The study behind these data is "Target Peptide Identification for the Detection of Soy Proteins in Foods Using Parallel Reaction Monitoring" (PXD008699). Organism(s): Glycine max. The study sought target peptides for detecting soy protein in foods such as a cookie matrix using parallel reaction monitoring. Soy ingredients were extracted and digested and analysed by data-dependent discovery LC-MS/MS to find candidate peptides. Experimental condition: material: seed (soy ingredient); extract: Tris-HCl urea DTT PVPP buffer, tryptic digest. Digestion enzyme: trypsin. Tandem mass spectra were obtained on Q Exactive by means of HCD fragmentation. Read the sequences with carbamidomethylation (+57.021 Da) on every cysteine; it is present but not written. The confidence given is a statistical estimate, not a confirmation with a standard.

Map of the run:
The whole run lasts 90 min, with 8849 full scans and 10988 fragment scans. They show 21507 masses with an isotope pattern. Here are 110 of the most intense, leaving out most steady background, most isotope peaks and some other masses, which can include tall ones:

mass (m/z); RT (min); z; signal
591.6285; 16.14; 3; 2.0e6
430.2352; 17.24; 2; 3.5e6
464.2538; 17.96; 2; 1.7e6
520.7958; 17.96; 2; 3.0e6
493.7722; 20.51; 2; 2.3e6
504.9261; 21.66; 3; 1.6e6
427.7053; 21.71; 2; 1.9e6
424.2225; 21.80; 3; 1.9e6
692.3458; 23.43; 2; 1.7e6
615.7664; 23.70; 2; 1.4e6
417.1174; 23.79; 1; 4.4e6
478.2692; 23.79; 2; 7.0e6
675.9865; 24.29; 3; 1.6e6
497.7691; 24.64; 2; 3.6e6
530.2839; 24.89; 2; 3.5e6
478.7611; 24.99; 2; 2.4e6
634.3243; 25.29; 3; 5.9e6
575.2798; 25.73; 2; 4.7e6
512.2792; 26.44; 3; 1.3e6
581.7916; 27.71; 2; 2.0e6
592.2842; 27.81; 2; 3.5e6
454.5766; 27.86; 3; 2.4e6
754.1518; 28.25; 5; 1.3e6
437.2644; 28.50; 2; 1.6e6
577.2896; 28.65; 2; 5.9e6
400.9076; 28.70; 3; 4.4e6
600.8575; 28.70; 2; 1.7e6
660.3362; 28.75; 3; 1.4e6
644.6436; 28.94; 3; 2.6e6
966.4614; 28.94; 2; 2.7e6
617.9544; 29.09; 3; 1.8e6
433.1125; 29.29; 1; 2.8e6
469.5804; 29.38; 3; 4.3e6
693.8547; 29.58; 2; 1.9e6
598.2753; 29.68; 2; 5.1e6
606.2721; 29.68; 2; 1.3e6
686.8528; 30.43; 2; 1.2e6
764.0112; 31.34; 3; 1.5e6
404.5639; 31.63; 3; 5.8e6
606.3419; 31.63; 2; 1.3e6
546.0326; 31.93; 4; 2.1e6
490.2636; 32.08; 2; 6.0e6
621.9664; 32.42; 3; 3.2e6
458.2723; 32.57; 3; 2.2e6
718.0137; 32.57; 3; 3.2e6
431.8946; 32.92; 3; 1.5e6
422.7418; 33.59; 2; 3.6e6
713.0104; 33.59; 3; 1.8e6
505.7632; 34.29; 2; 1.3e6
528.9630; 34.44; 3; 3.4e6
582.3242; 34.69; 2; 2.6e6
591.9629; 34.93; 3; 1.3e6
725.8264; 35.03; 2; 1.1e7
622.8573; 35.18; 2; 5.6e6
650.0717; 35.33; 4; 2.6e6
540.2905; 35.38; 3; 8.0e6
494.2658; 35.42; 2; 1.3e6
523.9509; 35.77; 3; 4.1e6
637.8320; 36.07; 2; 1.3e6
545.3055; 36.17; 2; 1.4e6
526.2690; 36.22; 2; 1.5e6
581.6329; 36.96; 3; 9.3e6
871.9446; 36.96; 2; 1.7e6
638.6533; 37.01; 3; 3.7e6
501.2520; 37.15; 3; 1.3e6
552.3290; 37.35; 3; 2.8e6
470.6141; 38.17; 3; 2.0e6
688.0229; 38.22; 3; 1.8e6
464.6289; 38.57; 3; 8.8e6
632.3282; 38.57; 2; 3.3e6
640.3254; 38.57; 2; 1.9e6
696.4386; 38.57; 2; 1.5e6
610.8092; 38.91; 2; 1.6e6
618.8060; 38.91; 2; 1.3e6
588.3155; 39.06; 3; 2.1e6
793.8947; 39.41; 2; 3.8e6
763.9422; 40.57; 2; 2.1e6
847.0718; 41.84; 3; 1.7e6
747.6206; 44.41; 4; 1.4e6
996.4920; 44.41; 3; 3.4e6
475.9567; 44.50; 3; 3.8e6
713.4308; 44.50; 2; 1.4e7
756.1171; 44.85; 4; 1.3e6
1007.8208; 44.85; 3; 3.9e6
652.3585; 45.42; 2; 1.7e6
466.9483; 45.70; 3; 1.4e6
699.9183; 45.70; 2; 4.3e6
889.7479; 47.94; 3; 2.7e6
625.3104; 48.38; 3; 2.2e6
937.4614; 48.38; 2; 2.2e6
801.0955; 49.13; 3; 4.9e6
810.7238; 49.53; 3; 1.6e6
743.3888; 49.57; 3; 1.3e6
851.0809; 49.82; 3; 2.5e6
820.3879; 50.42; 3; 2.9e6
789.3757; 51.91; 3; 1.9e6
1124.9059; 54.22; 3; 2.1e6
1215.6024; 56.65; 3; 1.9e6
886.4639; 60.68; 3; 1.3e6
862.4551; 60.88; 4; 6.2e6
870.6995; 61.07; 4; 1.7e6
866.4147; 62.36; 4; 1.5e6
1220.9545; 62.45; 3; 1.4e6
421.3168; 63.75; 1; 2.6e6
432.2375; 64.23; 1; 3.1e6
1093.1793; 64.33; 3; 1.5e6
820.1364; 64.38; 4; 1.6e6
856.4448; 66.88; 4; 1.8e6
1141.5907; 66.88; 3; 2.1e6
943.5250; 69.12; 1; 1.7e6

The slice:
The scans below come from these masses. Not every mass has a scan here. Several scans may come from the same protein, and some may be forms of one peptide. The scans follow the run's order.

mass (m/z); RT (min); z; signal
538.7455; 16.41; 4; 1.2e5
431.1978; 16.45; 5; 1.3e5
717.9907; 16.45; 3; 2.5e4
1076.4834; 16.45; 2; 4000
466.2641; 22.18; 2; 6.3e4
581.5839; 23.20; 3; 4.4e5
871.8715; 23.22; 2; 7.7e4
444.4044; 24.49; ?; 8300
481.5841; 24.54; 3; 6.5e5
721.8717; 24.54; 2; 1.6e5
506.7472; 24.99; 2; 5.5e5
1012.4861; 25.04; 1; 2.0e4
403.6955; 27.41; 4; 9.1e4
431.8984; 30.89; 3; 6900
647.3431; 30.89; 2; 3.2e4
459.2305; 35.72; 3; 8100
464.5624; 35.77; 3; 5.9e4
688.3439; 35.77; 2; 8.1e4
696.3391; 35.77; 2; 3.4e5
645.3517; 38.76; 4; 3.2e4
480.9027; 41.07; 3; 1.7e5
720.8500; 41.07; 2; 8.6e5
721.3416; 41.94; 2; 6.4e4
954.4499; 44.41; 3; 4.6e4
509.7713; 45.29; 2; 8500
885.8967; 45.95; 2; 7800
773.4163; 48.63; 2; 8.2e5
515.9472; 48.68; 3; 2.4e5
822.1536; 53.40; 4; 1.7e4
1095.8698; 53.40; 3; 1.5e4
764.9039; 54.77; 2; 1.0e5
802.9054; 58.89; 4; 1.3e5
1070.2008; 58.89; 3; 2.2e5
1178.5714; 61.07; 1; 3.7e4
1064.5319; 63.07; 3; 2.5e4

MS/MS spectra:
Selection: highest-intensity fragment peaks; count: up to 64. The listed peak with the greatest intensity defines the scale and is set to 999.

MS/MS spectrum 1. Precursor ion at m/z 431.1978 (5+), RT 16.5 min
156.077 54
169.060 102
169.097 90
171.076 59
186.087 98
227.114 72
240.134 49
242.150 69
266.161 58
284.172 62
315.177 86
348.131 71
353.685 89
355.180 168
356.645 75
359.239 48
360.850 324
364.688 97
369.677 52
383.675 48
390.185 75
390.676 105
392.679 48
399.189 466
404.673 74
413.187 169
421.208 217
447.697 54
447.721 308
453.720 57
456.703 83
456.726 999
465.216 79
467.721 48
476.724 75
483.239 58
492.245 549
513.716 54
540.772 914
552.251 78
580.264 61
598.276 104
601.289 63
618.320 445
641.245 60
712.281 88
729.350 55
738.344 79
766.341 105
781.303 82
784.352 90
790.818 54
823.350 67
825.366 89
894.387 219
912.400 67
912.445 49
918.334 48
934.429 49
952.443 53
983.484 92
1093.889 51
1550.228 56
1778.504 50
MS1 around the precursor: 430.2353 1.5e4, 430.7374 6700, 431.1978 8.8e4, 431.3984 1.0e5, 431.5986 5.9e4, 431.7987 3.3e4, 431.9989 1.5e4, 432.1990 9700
Putative peptide: ANTHQCLSCPAASRPGCHK
How sure: secure, 99%
From: Basic 7S globulin (BG, P13917) (or a close relative)
Interpreted peaks:
- b2-NH3, 169.06
- PA internal, 169.10
- b2, 186.09
- PAA internal, 240.13
- y2-H2O, 266.16
- y2, 284.17
- ASR internal, 315.18
- b6-NH3²⁺, 348.13
- b6²⁺, 356.65
- y10³⁺, 360.85
- b7-NH3²⁺, 404.67
- b7²⁺, 413.19
- y7²⁺, 421.21
- b8-H2O²⁺, 447.70
- y8-H2O²⁺, 447.72
- b8²⁺, 456.70
- y8²⁺, 456.73
- y9-H2O²⁺, 483.24
- y9²⁺, 492.25
- y10²⁺, 540.77
- b5, 552.25
- y5, 598.28
- b6, 712.28
- b7, 825.37
- b8-H2O, 894.39
- b8, 912.40
- y8, 912.45
- y9, 983.48

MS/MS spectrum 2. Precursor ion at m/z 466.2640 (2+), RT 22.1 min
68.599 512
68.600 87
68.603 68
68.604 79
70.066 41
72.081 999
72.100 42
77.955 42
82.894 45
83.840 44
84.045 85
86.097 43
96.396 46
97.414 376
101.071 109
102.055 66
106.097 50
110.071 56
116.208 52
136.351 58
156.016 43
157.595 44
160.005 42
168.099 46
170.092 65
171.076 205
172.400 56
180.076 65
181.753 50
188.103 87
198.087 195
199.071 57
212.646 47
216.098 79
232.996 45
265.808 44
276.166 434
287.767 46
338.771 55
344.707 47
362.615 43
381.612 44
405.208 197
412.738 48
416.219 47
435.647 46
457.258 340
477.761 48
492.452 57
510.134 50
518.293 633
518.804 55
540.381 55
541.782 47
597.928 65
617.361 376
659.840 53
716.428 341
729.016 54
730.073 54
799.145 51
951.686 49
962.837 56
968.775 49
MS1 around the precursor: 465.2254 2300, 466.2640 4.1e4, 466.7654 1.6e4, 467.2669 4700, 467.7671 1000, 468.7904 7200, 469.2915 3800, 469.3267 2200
Putative peptide: QSVVLETR
How sure: secure, 99%
From: Seed biotin-containing protein SBP65 (SBP65, Q39846)
Interpreted peaks:
- V immonium, 72.08
- E-H2O immonium, 84.05
- L/I immonium, 86.10
- a1, 101.07
- E immonium, 102.06
- a2, 188.10
- b2-H2O, 198.09
- b2-NH3, 199.07
- b2, 216.10
- y2, 276.17
- y3, 405.21
- precursor-H2O²⁺, 457.26
- y4, 518.29
- y5, 617.36
- y6, 716.43

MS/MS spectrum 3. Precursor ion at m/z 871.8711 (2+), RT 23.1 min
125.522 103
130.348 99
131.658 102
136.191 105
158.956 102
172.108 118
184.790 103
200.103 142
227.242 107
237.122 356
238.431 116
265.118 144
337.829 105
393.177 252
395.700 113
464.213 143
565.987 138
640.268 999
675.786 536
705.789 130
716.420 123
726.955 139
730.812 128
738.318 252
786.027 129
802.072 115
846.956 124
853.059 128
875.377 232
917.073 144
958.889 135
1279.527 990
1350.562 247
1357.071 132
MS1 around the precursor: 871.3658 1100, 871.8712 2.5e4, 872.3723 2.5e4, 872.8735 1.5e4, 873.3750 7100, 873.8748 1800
Putative peptide: TYQAPFCHSTQCSR
How sure: probable, 90%
From: Basic 7S globulin (BG, P13917) (or a close relative)
Interpreted peaks:
- QA-CO internal, 172.11
- QA internal, 200.10
- a2, 237.12
- b2, 265.12
- b3, 393.18
- b4, 464.21
- y10²⁺, 640.27
- y11²⁺, 675.79
- y12-H2O²⁺, 730.81
- y6, 738.32
- y7, 875.38
- y10, 1279.53
- y11, 1350.56

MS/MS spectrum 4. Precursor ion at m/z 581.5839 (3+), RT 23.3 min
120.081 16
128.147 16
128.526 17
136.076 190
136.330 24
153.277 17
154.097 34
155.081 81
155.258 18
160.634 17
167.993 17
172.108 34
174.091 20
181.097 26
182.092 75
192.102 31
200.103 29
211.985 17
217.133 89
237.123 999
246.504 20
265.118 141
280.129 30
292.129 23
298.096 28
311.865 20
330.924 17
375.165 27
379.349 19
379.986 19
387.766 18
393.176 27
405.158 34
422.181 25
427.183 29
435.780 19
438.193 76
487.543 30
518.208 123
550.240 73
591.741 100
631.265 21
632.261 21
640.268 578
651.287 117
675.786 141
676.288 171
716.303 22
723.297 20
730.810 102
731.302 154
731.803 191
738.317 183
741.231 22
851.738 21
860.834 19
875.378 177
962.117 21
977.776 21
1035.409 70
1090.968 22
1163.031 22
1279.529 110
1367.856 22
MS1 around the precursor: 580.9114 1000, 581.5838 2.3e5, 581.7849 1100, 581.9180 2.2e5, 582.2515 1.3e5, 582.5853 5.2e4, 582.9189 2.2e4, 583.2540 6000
The same neutral mass as scan 3, in a different charge state and at about the same time. Shared peaks include that scan's b2, b3, y6, y7, y10, y10²⁺ and y11²⁺.
Putative peptide: TYQAPFCHSTQCSR
How sure: secure, 99%
From: Basic 7S globulin (BG, P13917) (or a close relative)
Interpreted peaks:
- F immonium, 120.08
- Y immonium, 136.08
- QA-CO internal, 172.11
- QA internal, 200.10
- a2, 237.12
- b2, 265.12
- YQ internal, 292.13
- CH internal, 298.10
- b3-H2O, 375.17
- b3, 393.18
- y3-NH3, 405.16
- y3, 422.18
- y7²⁺, 438.19
- y8²⁺, 518.21
- y4, 550.24
- y9²⁺, 591.74
- y10-H2O²⁺, 631.27
- y10²⁺, 640.27
- y5, 651.29
- y11²⁺, 675.79
- y11²⁺+i, 676.29
- y12-H2O²⁺, 730.81
- y12-NH3²⁺, 731.30
- y12-NH3²⁺+i, 731.80
- y6, 738.32
- y7, 875.38
- y8, 1035.41
- y10, 1279.53

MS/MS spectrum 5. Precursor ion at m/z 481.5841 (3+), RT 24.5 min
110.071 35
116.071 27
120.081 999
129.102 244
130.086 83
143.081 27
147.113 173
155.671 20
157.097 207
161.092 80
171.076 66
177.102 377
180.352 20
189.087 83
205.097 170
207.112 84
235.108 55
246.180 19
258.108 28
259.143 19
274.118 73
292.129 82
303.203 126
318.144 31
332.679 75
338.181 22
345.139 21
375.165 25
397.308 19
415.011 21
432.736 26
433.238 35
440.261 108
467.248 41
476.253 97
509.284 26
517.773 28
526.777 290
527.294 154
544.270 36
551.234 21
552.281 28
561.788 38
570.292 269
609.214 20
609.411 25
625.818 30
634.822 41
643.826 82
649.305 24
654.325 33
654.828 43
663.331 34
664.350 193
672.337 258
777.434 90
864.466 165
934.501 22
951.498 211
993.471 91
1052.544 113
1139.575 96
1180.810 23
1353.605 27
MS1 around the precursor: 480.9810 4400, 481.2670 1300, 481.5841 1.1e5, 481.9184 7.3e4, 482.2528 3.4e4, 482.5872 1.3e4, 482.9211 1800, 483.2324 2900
Putative peptide: VGFSTSSLHSHGVK
How sure: secure, 99%
From: Basic 7S globulin (BG, P13917) (or a close relative)
Interpreted peaks:
- H immonium, 110.07
- F immonium, 120.08
- a2, 129.10
- y1-NH3, 130.09
- y1, 147.11
- b2, 157.10
- ST-CO internal, 161.09
- ST-H2O internal, 171.08
- GF-CO internal, 177.10
- ST internal, 189.09
- GF internal, 205.10
- FS-CO internal, 207.11
- FS internal, 235.11
- y2, 246.18
- GFS-H2O internal, 274.12
- GFS internal, 292.13
- y3, 303.20
- y6²⁺, 332.68
- SLH internal, 338.18
- y8²⁺, 432.74
- y4, 440.26
- y9-H2O²⁺, 467.25
- y9²⁺, 476.25
- y5-H2O, 509.28
- y10-H2O²⁺, 517.77
- y10²⁺, 526.78
- y5, 527.29
- y11²⁺, 570.29
- y12-H2O²⁺, 634.82
- y12²⁺, 643.83
- y13-H2O²⁺, 663.33
- y6, 664.35
- y13²⁺, 672.34
- y7, 777.43
- y8, 864.47
- y9, 951.50
- y10, 1052.54
- y11, 1139.58

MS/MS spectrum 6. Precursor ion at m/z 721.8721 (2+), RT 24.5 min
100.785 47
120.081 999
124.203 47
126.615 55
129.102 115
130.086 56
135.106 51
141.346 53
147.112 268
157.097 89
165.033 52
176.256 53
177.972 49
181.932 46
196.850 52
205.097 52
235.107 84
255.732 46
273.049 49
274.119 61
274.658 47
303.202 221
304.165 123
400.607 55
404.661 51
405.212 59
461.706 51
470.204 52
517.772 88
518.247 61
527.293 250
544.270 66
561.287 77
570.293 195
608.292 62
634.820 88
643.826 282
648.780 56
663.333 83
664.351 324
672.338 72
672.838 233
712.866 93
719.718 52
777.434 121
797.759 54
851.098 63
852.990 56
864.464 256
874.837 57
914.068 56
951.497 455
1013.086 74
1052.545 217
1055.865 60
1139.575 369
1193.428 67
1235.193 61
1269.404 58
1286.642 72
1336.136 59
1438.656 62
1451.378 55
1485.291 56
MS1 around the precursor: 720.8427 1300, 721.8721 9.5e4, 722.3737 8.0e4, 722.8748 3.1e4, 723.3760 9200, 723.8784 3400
Same neutral mass as scan 5, at another charge and at about the same time. Shared peaks include scan 5's y7, y8, y9, y10, y11, y11²⁺, y12²⁺ and y13²⁺.
Putative peptide: VGFSTSSLHSHGVK
How sure: secure, 99%
From: Basic 7S globulin (BG, P13917) (or a close relative)
Interpreted peaks:
- F immonium, 120.08
- a2, 129.10
- y1-NH3, 130.09
- y1, 147.11
- b2, 157.10
- GF internal, 205.10
- FS internal, 235.11
- y3, 303.20
- b3, 304.17
- y10-H2O²⁺, 517.77
- y5, 527.29
- y11-H2O²⁺, 561.29
- y11²⁺, 570.29
- y12-H2O²⁺, 634.82
- y12²⁺, 643.83
- y13-H2O²⁺, 663.33
- y6, 664.35
- y13²⁺, 672.34
- precursor-H2O²⁺, 712.87
- y7, 777.43
- y8, 864.46
- y9, 951.50
- y10, 1052.55
- y11, 1139.58
- y12, 1286.64

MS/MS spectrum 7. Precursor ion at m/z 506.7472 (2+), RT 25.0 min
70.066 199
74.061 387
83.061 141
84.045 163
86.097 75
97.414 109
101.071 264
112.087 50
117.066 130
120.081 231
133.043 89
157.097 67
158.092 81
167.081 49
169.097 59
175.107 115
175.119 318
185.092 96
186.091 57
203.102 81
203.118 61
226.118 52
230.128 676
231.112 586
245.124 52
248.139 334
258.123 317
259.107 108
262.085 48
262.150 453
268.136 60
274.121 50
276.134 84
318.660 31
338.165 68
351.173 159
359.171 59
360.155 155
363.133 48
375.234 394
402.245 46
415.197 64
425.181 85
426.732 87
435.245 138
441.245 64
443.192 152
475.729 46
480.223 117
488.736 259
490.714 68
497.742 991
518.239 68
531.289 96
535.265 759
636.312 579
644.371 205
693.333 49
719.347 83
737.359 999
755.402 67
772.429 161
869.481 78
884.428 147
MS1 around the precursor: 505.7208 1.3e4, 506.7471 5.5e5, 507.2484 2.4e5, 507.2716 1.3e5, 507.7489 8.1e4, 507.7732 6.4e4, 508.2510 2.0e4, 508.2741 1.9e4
Putative peptide: QFTTCLSR
How sure: secure, 99%
From: Basic 7S globulin (BG, P13917) (or a close relative)
Interpreted peaks:
- T immonium, 74.06
- Q-NH3 immonium, 84.05
- L/I immonium, 86.10
- a1, 101.07
- R-NH3 immonium, 112.09
- F immonium, 120.08
- C(cam) immonium, 133.04
- y1-NH3, 158.09
- TT-CO internal, 175.11
- y1, 175.12
- TT-H2O internal, 185.09
- TT internal, 203.10
- y2-NH3, 245.12
- a2, 248.14
- b2-H2O, 258.12
- b2-NH3, 259.11
- TC internal, 262.09
- y2, 262.15
- y4²⁺, 268.14
- CL internal, 274.12
- b2, 276.13
- y5²⁺, 318.66
- b3-H2O, 359.17
- b3-NH3, 360.16
- TTC internal, 363.13
- y3, 375.23
- precursor-H2O²⁺, 497.74
- y4-NH3, 518.24
- y4, 535.27
- y5, 636.31
- y6-H2O, 719.35
- y6, 737.36
- y7, 884.43

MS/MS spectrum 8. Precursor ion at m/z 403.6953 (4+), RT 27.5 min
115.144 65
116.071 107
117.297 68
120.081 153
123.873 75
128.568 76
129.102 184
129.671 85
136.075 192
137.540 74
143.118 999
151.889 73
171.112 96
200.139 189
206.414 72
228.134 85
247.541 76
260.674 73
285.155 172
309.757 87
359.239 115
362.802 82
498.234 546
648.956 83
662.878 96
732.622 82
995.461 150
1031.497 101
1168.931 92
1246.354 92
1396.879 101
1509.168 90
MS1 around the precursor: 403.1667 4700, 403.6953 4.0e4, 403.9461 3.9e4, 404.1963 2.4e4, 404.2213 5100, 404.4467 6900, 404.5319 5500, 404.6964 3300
Putative peptide: not identified

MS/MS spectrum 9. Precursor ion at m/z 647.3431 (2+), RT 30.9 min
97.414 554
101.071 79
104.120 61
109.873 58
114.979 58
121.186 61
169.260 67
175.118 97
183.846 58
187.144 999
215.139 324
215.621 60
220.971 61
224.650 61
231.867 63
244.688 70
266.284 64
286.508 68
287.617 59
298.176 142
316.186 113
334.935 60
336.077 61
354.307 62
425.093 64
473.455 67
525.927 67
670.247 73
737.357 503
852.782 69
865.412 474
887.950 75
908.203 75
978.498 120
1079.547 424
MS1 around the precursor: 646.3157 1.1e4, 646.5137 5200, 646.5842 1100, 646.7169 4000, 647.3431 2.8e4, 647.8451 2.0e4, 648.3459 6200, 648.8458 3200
Putative peptide: TITLQGEYNVR
How sure: secure, 99%
From: Basic 7S globulin (BG, P13917)
Interpreted peaks:
- Q immonium, 101.07
- y1, 175.12
- a2, 187.14
- b2, 215.14
- b3-H2O, 298.18
- b3, 316.19
- y6, 737.36
- y7, 865.41
- y8, 978.50
- y9, 1079.55

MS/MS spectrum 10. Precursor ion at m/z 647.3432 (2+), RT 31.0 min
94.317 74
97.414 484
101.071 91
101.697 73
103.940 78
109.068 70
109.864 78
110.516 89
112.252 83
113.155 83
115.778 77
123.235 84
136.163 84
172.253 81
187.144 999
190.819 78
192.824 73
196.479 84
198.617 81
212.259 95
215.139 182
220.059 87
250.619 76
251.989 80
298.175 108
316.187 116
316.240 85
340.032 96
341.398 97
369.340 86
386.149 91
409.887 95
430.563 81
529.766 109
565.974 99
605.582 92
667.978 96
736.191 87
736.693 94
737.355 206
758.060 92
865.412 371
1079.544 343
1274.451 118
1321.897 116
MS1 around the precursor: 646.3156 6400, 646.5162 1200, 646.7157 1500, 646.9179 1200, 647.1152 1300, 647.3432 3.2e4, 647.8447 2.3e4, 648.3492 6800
The same precursor as scan 9 and at about the same time. Shared peaks include that scan's b2, b3, y6, y7 and y9.
Putative peptide: TITLQGEYNVR
How sure: favoured, 80%
Other possibilities: none of these (outside chance, 20%)
From: Basic 7S globulin (BG, P13917), if the peptide is right
Interpreted peaks:
- Q immonium, 101.07
- a2, 187.14
- b2, 215.14
- b3-H2O, 298.18
- b3, 316.19
- y6, 737.36
- y7, 865.41
- y9, 1079.54

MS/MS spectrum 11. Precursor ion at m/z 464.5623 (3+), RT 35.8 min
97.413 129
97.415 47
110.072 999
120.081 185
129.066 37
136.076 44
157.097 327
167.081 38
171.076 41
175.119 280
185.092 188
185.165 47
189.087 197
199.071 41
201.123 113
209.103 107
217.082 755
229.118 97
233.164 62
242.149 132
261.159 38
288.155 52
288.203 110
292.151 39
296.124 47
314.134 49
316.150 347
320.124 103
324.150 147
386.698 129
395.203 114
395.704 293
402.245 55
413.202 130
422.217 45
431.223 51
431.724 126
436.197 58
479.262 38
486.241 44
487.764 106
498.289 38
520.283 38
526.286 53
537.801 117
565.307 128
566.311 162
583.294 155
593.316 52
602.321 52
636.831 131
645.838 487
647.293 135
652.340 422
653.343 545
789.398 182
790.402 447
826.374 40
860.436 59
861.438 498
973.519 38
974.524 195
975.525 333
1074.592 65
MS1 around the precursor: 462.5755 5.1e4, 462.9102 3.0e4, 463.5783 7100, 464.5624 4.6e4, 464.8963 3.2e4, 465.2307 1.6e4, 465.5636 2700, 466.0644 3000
Putative peptide: GAIIFGDAPNNM(+15.99)R
How sure: probable, 90%
From: Basic 7S globulin (BG, P13917)
Interpreted peaks:
- F immonium, 120.08
- b2, 129.07
- y1, 175.12
- b3, 242.15
- y5-CH4SO²⁺, 292.15
- y5²⁺, 324.15
- y3, 436.20
- y4-CH4SO, 486.24
- y5-CH4SO, 583.29
- y5, 647.29
- y8-CH4SO, 826.37

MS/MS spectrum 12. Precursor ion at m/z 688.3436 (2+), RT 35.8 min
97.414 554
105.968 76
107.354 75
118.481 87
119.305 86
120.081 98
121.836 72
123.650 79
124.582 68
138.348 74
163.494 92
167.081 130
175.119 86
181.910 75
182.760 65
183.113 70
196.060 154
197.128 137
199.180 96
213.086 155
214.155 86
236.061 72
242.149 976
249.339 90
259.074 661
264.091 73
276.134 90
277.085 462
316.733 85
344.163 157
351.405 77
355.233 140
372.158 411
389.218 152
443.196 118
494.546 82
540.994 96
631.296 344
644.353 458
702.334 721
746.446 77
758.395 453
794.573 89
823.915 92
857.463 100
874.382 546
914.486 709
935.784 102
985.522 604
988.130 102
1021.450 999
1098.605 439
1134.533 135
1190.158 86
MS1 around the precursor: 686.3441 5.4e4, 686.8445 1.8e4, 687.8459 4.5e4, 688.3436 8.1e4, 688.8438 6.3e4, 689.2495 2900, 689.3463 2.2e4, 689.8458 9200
Compared with scan 11, the neutral mass is about 15.99 Da lighter. Recurring here: scan 11's b3 and y1. Moved by the same mass: that scan's y5 to 631.30.
Putative peptide: GAIIFGDAPNNMR
How sure: secure, 99%
From: Basic 7S globulin (BG, P13917)
Interpreted peaks:
- F immonium, 120.08
- y1, 175.12
- a3, 214.16
- b3, 242.15
- b4, 355.23
- y5, 631.30
- y6, 702.33
- y8, 874.38
- y9, 1021.45
- y10, 1134.53

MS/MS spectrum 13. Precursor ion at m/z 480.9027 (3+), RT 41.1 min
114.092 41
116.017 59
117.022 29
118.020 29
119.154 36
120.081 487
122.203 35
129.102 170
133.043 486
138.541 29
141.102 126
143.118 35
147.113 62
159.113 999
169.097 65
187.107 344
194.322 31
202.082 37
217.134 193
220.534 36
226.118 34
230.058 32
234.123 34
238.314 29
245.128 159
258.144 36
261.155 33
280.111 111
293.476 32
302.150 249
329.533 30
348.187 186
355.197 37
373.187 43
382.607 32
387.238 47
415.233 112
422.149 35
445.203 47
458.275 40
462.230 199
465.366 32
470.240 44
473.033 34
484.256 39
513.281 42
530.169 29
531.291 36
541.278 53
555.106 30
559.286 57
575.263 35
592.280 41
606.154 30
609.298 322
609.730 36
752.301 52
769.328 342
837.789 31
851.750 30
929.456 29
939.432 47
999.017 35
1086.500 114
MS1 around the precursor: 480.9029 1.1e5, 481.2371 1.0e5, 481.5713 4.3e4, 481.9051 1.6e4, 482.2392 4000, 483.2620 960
Putative peptide: SVAPFGLCFNSNK
How sure: secure, 99%
From: Basic 7S globulin (BG, P13917) (or a close relative)
Interpreted peaks:
- F immonium, 120.08
- y1-H2O, 129.10
- C(cam) immonium, 133.04
- y1, 147.11
- a2, 159.11
- b2-H2O, 169.10
- b2, 187.11
- NS internal, 202.08
- PF-CO internal, 217.13
- PF internal, 245.13
- b3, 258.14
- y2, 261.16
- PFG internal, 302.15
- y3, 348.19
- b4, 355.20
- APFG internal, 373.19
- VAPF internal, 415.23
- CFN internal, 422.15
- y4-NH3, 445.20
- y4, 462.23
- b5-H2O, 484.26
- a6, 531.29
- b6-H2O, 541.28
- b6, 559.29
- PFGLC internal, 575.26
- y10²⁺, 592.28
- y5, 609.30
- y6-NH3, 752.30
- y6, 769.33
- y8, 939.43
- y9, 1086.50

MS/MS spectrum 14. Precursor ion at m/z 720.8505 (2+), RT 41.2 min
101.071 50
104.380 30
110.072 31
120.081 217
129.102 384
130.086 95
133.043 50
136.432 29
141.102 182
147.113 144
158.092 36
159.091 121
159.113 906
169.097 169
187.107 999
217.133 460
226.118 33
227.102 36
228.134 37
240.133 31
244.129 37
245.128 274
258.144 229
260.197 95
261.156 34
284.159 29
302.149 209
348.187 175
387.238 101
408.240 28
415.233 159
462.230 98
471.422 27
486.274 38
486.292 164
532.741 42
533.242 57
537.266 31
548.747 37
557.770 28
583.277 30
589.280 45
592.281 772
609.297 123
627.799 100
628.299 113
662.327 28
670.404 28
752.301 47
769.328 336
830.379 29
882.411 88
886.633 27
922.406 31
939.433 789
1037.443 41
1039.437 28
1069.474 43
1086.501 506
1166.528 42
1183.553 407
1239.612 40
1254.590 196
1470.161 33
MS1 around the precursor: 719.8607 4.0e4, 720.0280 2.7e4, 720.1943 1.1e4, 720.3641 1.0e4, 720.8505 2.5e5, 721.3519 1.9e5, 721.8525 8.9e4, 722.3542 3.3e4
The same neutral mass as scan 13, in a different charge state and at about the same time. Shared peaks include that scan's y2, y3, y4, y5, y6, y8, y9 and y10²⁺.
Putative peptide: SVAPFGLCFNSNK
How sure: secure, 99%
From: Basic 7S globulin (BG, P13917) (or a close relative)
Interpreted peaks:
- F immonium, 120.08
- y1-H2O, 129.10
- y1-NH3, 130.09
- C(cam) immonium, 133.04
- y1, 147.11
- a2, 159.11
- b2-H2O, 169.10
- b2, 187.11
- PF-CO internal, 217.13
- b3-H2O, 240.13
- y2-NH3, 244.13
- PF internal, 245.13
- b3, 258.14
- y2, 261.16
- PFG internal, 302.15
- y3, 348.19
- VAPF internal, 415.23
- y4, 462.23
- y10-H2O²⁺, 583.28
- y10²⁺, 592.28
- y5, 609.30
- y11²⁺, 627.80
- y11²⁺+i, 628.30
- y6-NH3, 752.30
- y6, 769.33
- y7, 882.41
- y8-NH3, 922.41
- y8, 939.43
- y9-NH3, 1069.47
- y9, 1086.50
- y10-NH3, 1166.53
- y10, 1183.55
- y11, 1254.59

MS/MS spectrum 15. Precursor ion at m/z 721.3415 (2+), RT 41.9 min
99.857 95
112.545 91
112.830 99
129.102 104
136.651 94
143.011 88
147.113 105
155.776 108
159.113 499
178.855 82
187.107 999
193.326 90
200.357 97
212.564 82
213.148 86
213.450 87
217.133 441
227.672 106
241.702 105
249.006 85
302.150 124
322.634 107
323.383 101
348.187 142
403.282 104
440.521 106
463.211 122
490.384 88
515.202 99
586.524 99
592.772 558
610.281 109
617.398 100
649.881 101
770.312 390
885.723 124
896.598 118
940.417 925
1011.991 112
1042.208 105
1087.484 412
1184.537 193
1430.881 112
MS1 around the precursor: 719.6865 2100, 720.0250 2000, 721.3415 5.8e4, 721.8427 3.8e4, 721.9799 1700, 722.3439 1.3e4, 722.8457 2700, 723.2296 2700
Against scan 14, the neutral mass is about 0.98 Da heavier. The peaks in common include that scan's b2, y1 and y3. Moved by the same mass: scan 14's y4 to 463.21, y5 to 610.28, y6 to 770.31, y8 to 940.42, y9 to 1087.48.
Putative peptide: SVAPFGLCFN(+0.98)SNK
How sure: secure, 98%
From: Basic 7S globulin (BG, P13917) (or a close relative)
Interpreted peaks:
- y1-H2O, 129.10
- y1, 147.11
- a2, 159.11
- b2, 187.11
- PFG internal, 302.15
- y3, 348.19
- y4, 463.21
- y10²⁺, 592.77
- y5, 610.28
- y6, 770.31
- y8, 940.42
- y9, 1087.48
- y10, 1184.54

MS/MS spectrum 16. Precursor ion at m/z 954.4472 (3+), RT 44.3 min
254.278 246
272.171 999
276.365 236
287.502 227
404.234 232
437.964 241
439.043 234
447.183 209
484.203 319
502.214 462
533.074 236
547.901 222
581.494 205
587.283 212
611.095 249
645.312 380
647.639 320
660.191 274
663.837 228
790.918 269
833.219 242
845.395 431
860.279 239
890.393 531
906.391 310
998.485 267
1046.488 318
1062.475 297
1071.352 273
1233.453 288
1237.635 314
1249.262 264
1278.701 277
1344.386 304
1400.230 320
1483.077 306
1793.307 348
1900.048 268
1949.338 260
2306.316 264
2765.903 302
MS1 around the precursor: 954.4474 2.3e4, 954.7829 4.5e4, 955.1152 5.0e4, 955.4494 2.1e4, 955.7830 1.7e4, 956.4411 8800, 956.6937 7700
Putative peptide: ISGEDLMVQAQPGVTCLGVM(+15.99)NGGMQPR
How sure: uncertain, 40%
Other possibilities: ISGEDLM(+15.99)VQAQPGVTCLGVMNGGMQPR (outside chance, 20%); none of these (uncertain, 40%)
The site of the modification is ambiguous.
From: Basic 7S globulin (BG, P13917) (or a close relative), if the peptide is right
Interpreted peaks, taking the likeliest candidate:
- y2, 272.17
- b5-H2O, 484.20
- b5, 502.21
- y6, 645.31
- b8, 845.40
- y8, 906.39
- y10-CH4SO, 998.49
- y10, 1062.48

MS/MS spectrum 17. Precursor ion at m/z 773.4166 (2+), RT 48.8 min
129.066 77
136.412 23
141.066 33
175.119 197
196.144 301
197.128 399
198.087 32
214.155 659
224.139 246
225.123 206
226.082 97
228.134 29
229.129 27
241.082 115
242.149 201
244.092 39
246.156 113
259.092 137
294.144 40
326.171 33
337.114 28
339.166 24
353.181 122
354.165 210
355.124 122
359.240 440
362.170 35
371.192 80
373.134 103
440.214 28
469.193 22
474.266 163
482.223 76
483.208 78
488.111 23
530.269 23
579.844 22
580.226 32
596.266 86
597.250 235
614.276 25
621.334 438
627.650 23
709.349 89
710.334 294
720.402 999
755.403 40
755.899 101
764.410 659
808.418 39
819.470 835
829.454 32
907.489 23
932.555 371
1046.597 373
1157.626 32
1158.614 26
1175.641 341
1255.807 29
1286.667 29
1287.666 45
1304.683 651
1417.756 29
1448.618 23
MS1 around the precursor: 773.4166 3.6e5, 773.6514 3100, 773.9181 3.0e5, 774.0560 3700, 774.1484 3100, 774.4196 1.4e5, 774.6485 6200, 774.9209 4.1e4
Putative peptide: QLEENLVVFDLAR
How sure: secure, 99%
From: Basic 7S globulin (BG, P13917)
Interpreted peaks:
- y1, 175.12
- a2, 214.16
- b2-H2O, 224.14
- b2-NH3, 225.12
- EN-H2O internal, 226.08
- NL internal, 228.13
- y2-NH3, 229.13
- EE-H2O internal, 241.08
- b2, 242.15
- EN internal, 244.09
- y2, 246.16
- EE internal, 259.09
- b3-H2O, 353.18
- b3-NH3, 354.17
- EEN-H2O internal, 355.12
- y3, 359.24
- VFD internal, 362.17
- b3, 371.19
- EEN internal, 373.13
- y4, 474.27
- b4-H2O, 482.22
- b4-NH3, 483.21
- b5-H2O, 596.27
- b5-NH3, 597.25
- b5, 614.28
- y5, 621.33
- b6-H2O, 709.35
- b6-NH3, 710.33
- y6, 720.40
- precursor-H2O²⁺, 764.41
- b7-H2O, 808.42
- y7, 819.47
- b8-H2O, 907.49
- y8, 932.56
- y9, 1046.60
- y10-H2O, 1157.63
- y10-NH3, 1158.61
- y10, 1175.64
- y11-H2O, 1286.67
- y11-NH3, 1287.67
- y11, 1304.68
- y12, 1417.76

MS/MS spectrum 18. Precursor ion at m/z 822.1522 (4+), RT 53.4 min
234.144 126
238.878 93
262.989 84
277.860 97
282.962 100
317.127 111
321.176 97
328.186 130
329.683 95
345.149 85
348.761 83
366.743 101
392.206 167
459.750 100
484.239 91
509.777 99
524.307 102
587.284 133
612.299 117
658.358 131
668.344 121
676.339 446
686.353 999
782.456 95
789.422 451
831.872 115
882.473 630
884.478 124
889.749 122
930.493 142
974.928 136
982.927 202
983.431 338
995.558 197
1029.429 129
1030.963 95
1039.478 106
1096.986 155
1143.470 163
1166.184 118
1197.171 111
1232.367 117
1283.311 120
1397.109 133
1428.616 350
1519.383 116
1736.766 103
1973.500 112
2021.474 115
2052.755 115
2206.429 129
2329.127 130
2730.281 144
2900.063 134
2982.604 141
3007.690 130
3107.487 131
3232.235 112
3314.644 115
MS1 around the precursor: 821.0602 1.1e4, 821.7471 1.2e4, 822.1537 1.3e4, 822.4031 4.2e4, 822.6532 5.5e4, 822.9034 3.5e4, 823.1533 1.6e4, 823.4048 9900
Putative peptide: TPLM(+15.99)QVPVLVDLNGNHLWVNCEQQYSSK
How sure: probable, 85%
Other possibilities: none of these (outside chance, 15%)
From: Basic 7S globulin (BG, P13917)
Interpreted peaks:
- y2, 234.14
- y3, 321.18
- LVD internal, 328.19
- y4, 484.24
- PVLVD internal, 524.31
- b5, 587.28
- y5, 612.30
- a6, 658.36
- b6-H2O, 668.34
- b6, 686.35
- b8, 882.47
- b9, 995.56
- y8, 1029.43
- y9, 1143.47
- y11, 1428.62

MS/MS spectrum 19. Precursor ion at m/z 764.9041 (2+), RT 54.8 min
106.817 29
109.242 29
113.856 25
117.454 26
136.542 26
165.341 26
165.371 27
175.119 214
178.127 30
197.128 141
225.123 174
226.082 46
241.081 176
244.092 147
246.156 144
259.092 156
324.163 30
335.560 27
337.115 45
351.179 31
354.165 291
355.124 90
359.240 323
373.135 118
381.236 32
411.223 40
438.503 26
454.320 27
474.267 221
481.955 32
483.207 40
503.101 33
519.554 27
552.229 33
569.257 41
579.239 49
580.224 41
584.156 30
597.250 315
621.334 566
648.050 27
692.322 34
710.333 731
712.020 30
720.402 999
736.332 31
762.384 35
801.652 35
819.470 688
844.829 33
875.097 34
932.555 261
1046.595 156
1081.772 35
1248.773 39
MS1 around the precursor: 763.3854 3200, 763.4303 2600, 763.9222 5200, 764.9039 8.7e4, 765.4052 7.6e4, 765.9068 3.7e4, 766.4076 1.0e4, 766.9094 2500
Against scan 17, the neutral mass is about 17.03 Da lighter. The peaks in common include that scan's y2, y3, y4, y5, y6, y7, y8 and y9. Moved by the same mass: that scan's b2 to 225.12, b3 to 354.17, b5 to 597.25.
Putative peptide: (-17.03)-QLEENLVVFDLAR
How sure: secure, 99%
From: Basic 7S globulin (BG, P13917)
Interpreted peaks:
- y1, 175.12
- a2, 197.13
- b2, 225.12
- EN-H2O internal, 226.08
- EE-H2O internal, 241.08
- EN internal, 244.09
- y2, 246.16
- EE internal, 259.09
- b3, 354.17
- EEN-H2O internal, 355.12
- y3, 359.24
- EEN internal, 373.14
- y4, 474.27
- b4, 483.21
- a5, 569.26
- b5-H2O, 579.24
- b5-NH3, 580.22
- b5, 597.25
- y5, 621.33
- b6-H2O, 692.32
- b6, 710.33
- y6, 720.40
- y7, 819.47
- y8, 932.56
- y9, 1046.60

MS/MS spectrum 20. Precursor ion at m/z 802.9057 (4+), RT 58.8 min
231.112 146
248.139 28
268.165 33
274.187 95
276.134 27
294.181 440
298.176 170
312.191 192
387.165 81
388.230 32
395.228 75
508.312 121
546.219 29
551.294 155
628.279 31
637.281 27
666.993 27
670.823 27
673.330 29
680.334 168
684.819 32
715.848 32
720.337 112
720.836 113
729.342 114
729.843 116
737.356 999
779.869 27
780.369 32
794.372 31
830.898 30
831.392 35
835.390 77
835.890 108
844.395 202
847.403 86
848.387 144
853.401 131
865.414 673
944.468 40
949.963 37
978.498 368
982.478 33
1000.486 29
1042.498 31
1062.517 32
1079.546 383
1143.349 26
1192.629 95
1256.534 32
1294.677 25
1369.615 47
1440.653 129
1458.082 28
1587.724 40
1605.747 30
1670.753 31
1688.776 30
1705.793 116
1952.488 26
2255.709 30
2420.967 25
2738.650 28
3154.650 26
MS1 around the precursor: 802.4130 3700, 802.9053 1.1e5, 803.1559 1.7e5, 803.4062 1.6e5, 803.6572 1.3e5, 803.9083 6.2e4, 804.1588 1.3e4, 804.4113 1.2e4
Against scan 9, this peptide measures about 1914.92 Da heavier. Shared peaks include that scan's y6, y7, y8 and y9.
Putative peptide: QFQNQDIFHDLAFTPLTITLQGEYNVR
How sure: secure, 99%
From: Basic 7S globulin (BG, P13917)
Interpreted peaks:
- a2, 248.14
- y2, 274.19
- b2, 276.13
- TPL-H2O internal, 294.18
- TPL internal, 312.19
- b3-NH3, 387.17
- y3, 388.23
- y4, 551.29
- b5-H2O, 628.28
- b10²⁺, 637.28
- y5, 680.33
- b11-H2O²⁺, 684.82
- b12-NH3²⁺, 720.84
- b12²⁺, 729.34
- b12²⁺+i, 729.84
- y6, 737.36
- b14-H2O²⁺, 844.40
- y7-H2O, 847.40
- y7-NH3, 848.39
- b14²⁺, 853.40
- y7, 865.41
- b16-NH3²⁺, 949.96
- y8, 978.50
- b17-NH3²⁺, 1000.49
- y9-NH3, 1062.52
- y9, 1079.55
- y10, 1192.63
- b10-NH3, 1256.53
- b11-NH3, 1369.62
- b12-NH3, 1440.65
- b13-NH3, 1587.72
- b14-NH3, 1688.78
- b14, 1705.79

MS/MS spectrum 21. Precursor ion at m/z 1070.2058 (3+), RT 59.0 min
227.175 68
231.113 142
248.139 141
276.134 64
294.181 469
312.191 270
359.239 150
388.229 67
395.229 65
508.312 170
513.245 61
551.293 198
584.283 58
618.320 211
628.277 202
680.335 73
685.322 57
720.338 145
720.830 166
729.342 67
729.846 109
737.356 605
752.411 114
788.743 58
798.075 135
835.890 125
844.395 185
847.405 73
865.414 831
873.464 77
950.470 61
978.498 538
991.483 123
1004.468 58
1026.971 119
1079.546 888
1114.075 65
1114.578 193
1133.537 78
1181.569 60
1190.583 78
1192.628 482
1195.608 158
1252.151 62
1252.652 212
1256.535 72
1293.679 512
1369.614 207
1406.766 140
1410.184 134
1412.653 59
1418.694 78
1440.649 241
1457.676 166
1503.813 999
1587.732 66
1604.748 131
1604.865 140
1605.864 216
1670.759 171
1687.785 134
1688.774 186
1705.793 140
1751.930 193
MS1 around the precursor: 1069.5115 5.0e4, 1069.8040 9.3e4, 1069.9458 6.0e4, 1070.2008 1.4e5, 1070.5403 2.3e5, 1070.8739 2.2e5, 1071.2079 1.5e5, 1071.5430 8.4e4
The same neutral mass as scan 20, at another charge and at about the same time. Shared peaks include that scan's y3, y4, y5, y6, y7, y8, y9 and y10.
Putative peptide: QFQNQDIFHDLAFTPLTITLQGEYNVR
How sure: secure, 99%
From: Basic 7S globulin (BG, P13917)
Interpreted peaks:
- a2, 248.14
- b2, 276.13
- TPL-H2O internal, 294.18
- TPL internal, 312.19
- y3, 388.23
- DIFH internal, 513.25
- y4, 551.29
- b5-H2O, 628.28
- y5, 680.34
- b12-NH3²⁺, 720.83
- b12²⁺, 729.34
- b12²⁺+i, 729.85
- y6, 737.36
- y13²⁺, 752.41
- b14-H2O²⁺, 844.40
- y7-H2O, 847.41
- y7, 865.41
- y8, 978.50
- y9, 1079.55
- y10, 1192.63
- b10-NH3, 1256.54
- y11, 1293.68
- b11-NH3, 1369.61
- y12, 1406.77
- b12-NH3, 1440.65
- b12, 1457.68
- y13, 1503.81
- b13-NH3, 1587.73
- b13, 1604.75
- y14, 1604.87
- y14+i, 1605.86
- b14-H2O, 1687.79
- b14-NH3, 1688.77
- b14, 1705.79
- y15, 1751.93

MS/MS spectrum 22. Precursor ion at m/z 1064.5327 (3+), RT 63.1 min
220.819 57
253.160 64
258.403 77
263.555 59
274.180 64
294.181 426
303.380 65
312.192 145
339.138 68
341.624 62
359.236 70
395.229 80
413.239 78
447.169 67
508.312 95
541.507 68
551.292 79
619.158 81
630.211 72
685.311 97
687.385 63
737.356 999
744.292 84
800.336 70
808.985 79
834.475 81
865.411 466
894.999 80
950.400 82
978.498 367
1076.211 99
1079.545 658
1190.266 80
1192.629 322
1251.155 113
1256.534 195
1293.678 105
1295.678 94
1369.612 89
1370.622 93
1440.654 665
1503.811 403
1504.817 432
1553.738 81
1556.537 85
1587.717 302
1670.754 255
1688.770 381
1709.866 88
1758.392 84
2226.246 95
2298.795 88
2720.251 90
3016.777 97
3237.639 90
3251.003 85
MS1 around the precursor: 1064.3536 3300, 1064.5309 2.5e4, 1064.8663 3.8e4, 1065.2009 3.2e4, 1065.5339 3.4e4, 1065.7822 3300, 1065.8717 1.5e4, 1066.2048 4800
Against scan 20, this peptide measures about 17.02 Da lighter. Shared peaks include that scan's y4, y6, y7, y8, y9 and y10. Shifted by that mass: that scan's b14 to 1688.77.
Putative peptide: (-17.03)-QFQNQDIFHDLAFTPLTITLQGEYNVR
How sure: secure, 99%
From: Basic 7S globulin (BG, P13917)
Interpreted peaks:
- TPL-H2O internal, 294.18
- TPL internal, 312.19
- TPLT internal, 413.24
- y4, 551.29
- b11²⁺, 685.31
- y6, 737.36
- b6, 744.29
- y7, 865.41
- y8, 978.50
- y9, 1079.55
- y10, 1192.63
- b10, 1256.53
- y11, 1293.68
- b11, 1369.61
- b11+i, 1370.62
- b12, 1440.65
- y13, 1503.81
- y13+i, 1504.82
- b13, 1587.72
- b14-H2O, 1670.75
- b14, 1688.77

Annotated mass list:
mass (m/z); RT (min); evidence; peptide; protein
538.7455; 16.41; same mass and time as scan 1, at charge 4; ANTHQCLSCPAASRPGCHK; BG (or a close relative)
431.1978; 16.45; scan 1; ANTHQCLSCPAASRPGCHK; BG (or a close relative)
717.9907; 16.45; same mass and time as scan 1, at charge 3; ANTHQCLSCPAASRPGCHK; BG (or a close relative)
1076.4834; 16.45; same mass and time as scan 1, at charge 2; ANTHQCLSCPAASRPGCHK; BG (or a close relative)
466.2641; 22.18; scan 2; QSVVLETR; SBP65
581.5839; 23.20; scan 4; TYQAPFCHSTQCSR; BG (or a close relative)
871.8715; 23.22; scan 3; TYQAPFCHSTQCSR; BG (or a close relative)
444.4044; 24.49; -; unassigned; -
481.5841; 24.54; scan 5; VGFSTSSLHSHGVK; BG (or a close relative)
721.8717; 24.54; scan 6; VGFSTSSLHSHGVK; BG (or a close relative)
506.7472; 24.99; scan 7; QFTTCLSR; BG (or a close relative)
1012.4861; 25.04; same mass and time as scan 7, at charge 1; QFTTCLSR; BG (or a close relative)
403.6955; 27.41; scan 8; unassigned; -
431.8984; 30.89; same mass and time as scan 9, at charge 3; TITLQGEYNVR; BG
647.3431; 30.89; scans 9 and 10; TITLQGEYNVR; BG
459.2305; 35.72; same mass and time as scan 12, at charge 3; GAIIFGDAPNNMR; BG
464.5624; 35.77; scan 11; GAIIFGDAPNNM(+15.99)R; BG
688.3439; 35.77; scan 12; GAIIFGDAPNNMR; BG
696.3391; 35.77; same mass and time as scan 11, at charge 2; GAIIFGDAPNNM(+15.99)R; BG
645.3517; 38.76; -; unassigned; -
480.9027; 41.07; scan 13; SVAPFGLCFNSNK; BG (or a close relative)
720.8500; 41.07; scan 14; SVAPFGLCFNSNK; BG (or a close relative)
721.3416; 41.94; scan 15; SVAPFGLCFN(+0.98)SNK; BG (or a close relative)
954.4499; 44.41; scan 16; ISGEDLMVQAQPGVTCLGVM(+15.99)NGGMQPR (only a guess); BG (or a close relative), if the peptide is right
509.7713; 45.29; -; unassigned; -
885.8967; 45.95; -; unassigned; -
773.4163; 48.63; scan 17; QLEENLVVFDLAR; BG
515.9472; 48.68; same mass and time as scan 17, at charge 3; QLEENLVVFDLAR; BG
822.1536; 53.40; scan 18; TPLM(+15.99)QVPVLVDLNGNHLWVNCEQQYSSK; BG
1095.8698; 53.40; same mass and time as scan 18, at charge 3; TPLM(+15.99)QVPVLVDLNGNHLWVNCEQQYSSK; BG
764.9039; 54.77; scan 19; (-17.03)-QLEENLVVFDLAR; BG
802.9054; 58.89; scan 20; QFQNQDIFHDLAFTPLTITLQGEYNVR; BG
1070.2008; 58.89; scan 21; QFQNQDIFHDLAFTPLTITLQGEYNVR; BG
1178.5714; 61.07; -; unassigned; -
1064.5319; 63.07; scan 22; (-17.03)-QFQNQDIFHDLAFTPLTITLQGEYNVR; BG

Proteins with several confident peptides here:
- Scans 1, 3, 4, 5, 6, 7, 9, 11, 12, 13, 14, 15, 17, 18, 19, 20, 21 and 22: 10 peptides of Basic 7S globulin (BG, P13917). These scans cover residues 55-115, 205-212, 218-257, 321-333, 389-401 and 404-417 of its 427 residues. 5 of the peptides could also come from a close relative. Scans 10 and 16 may belong here too.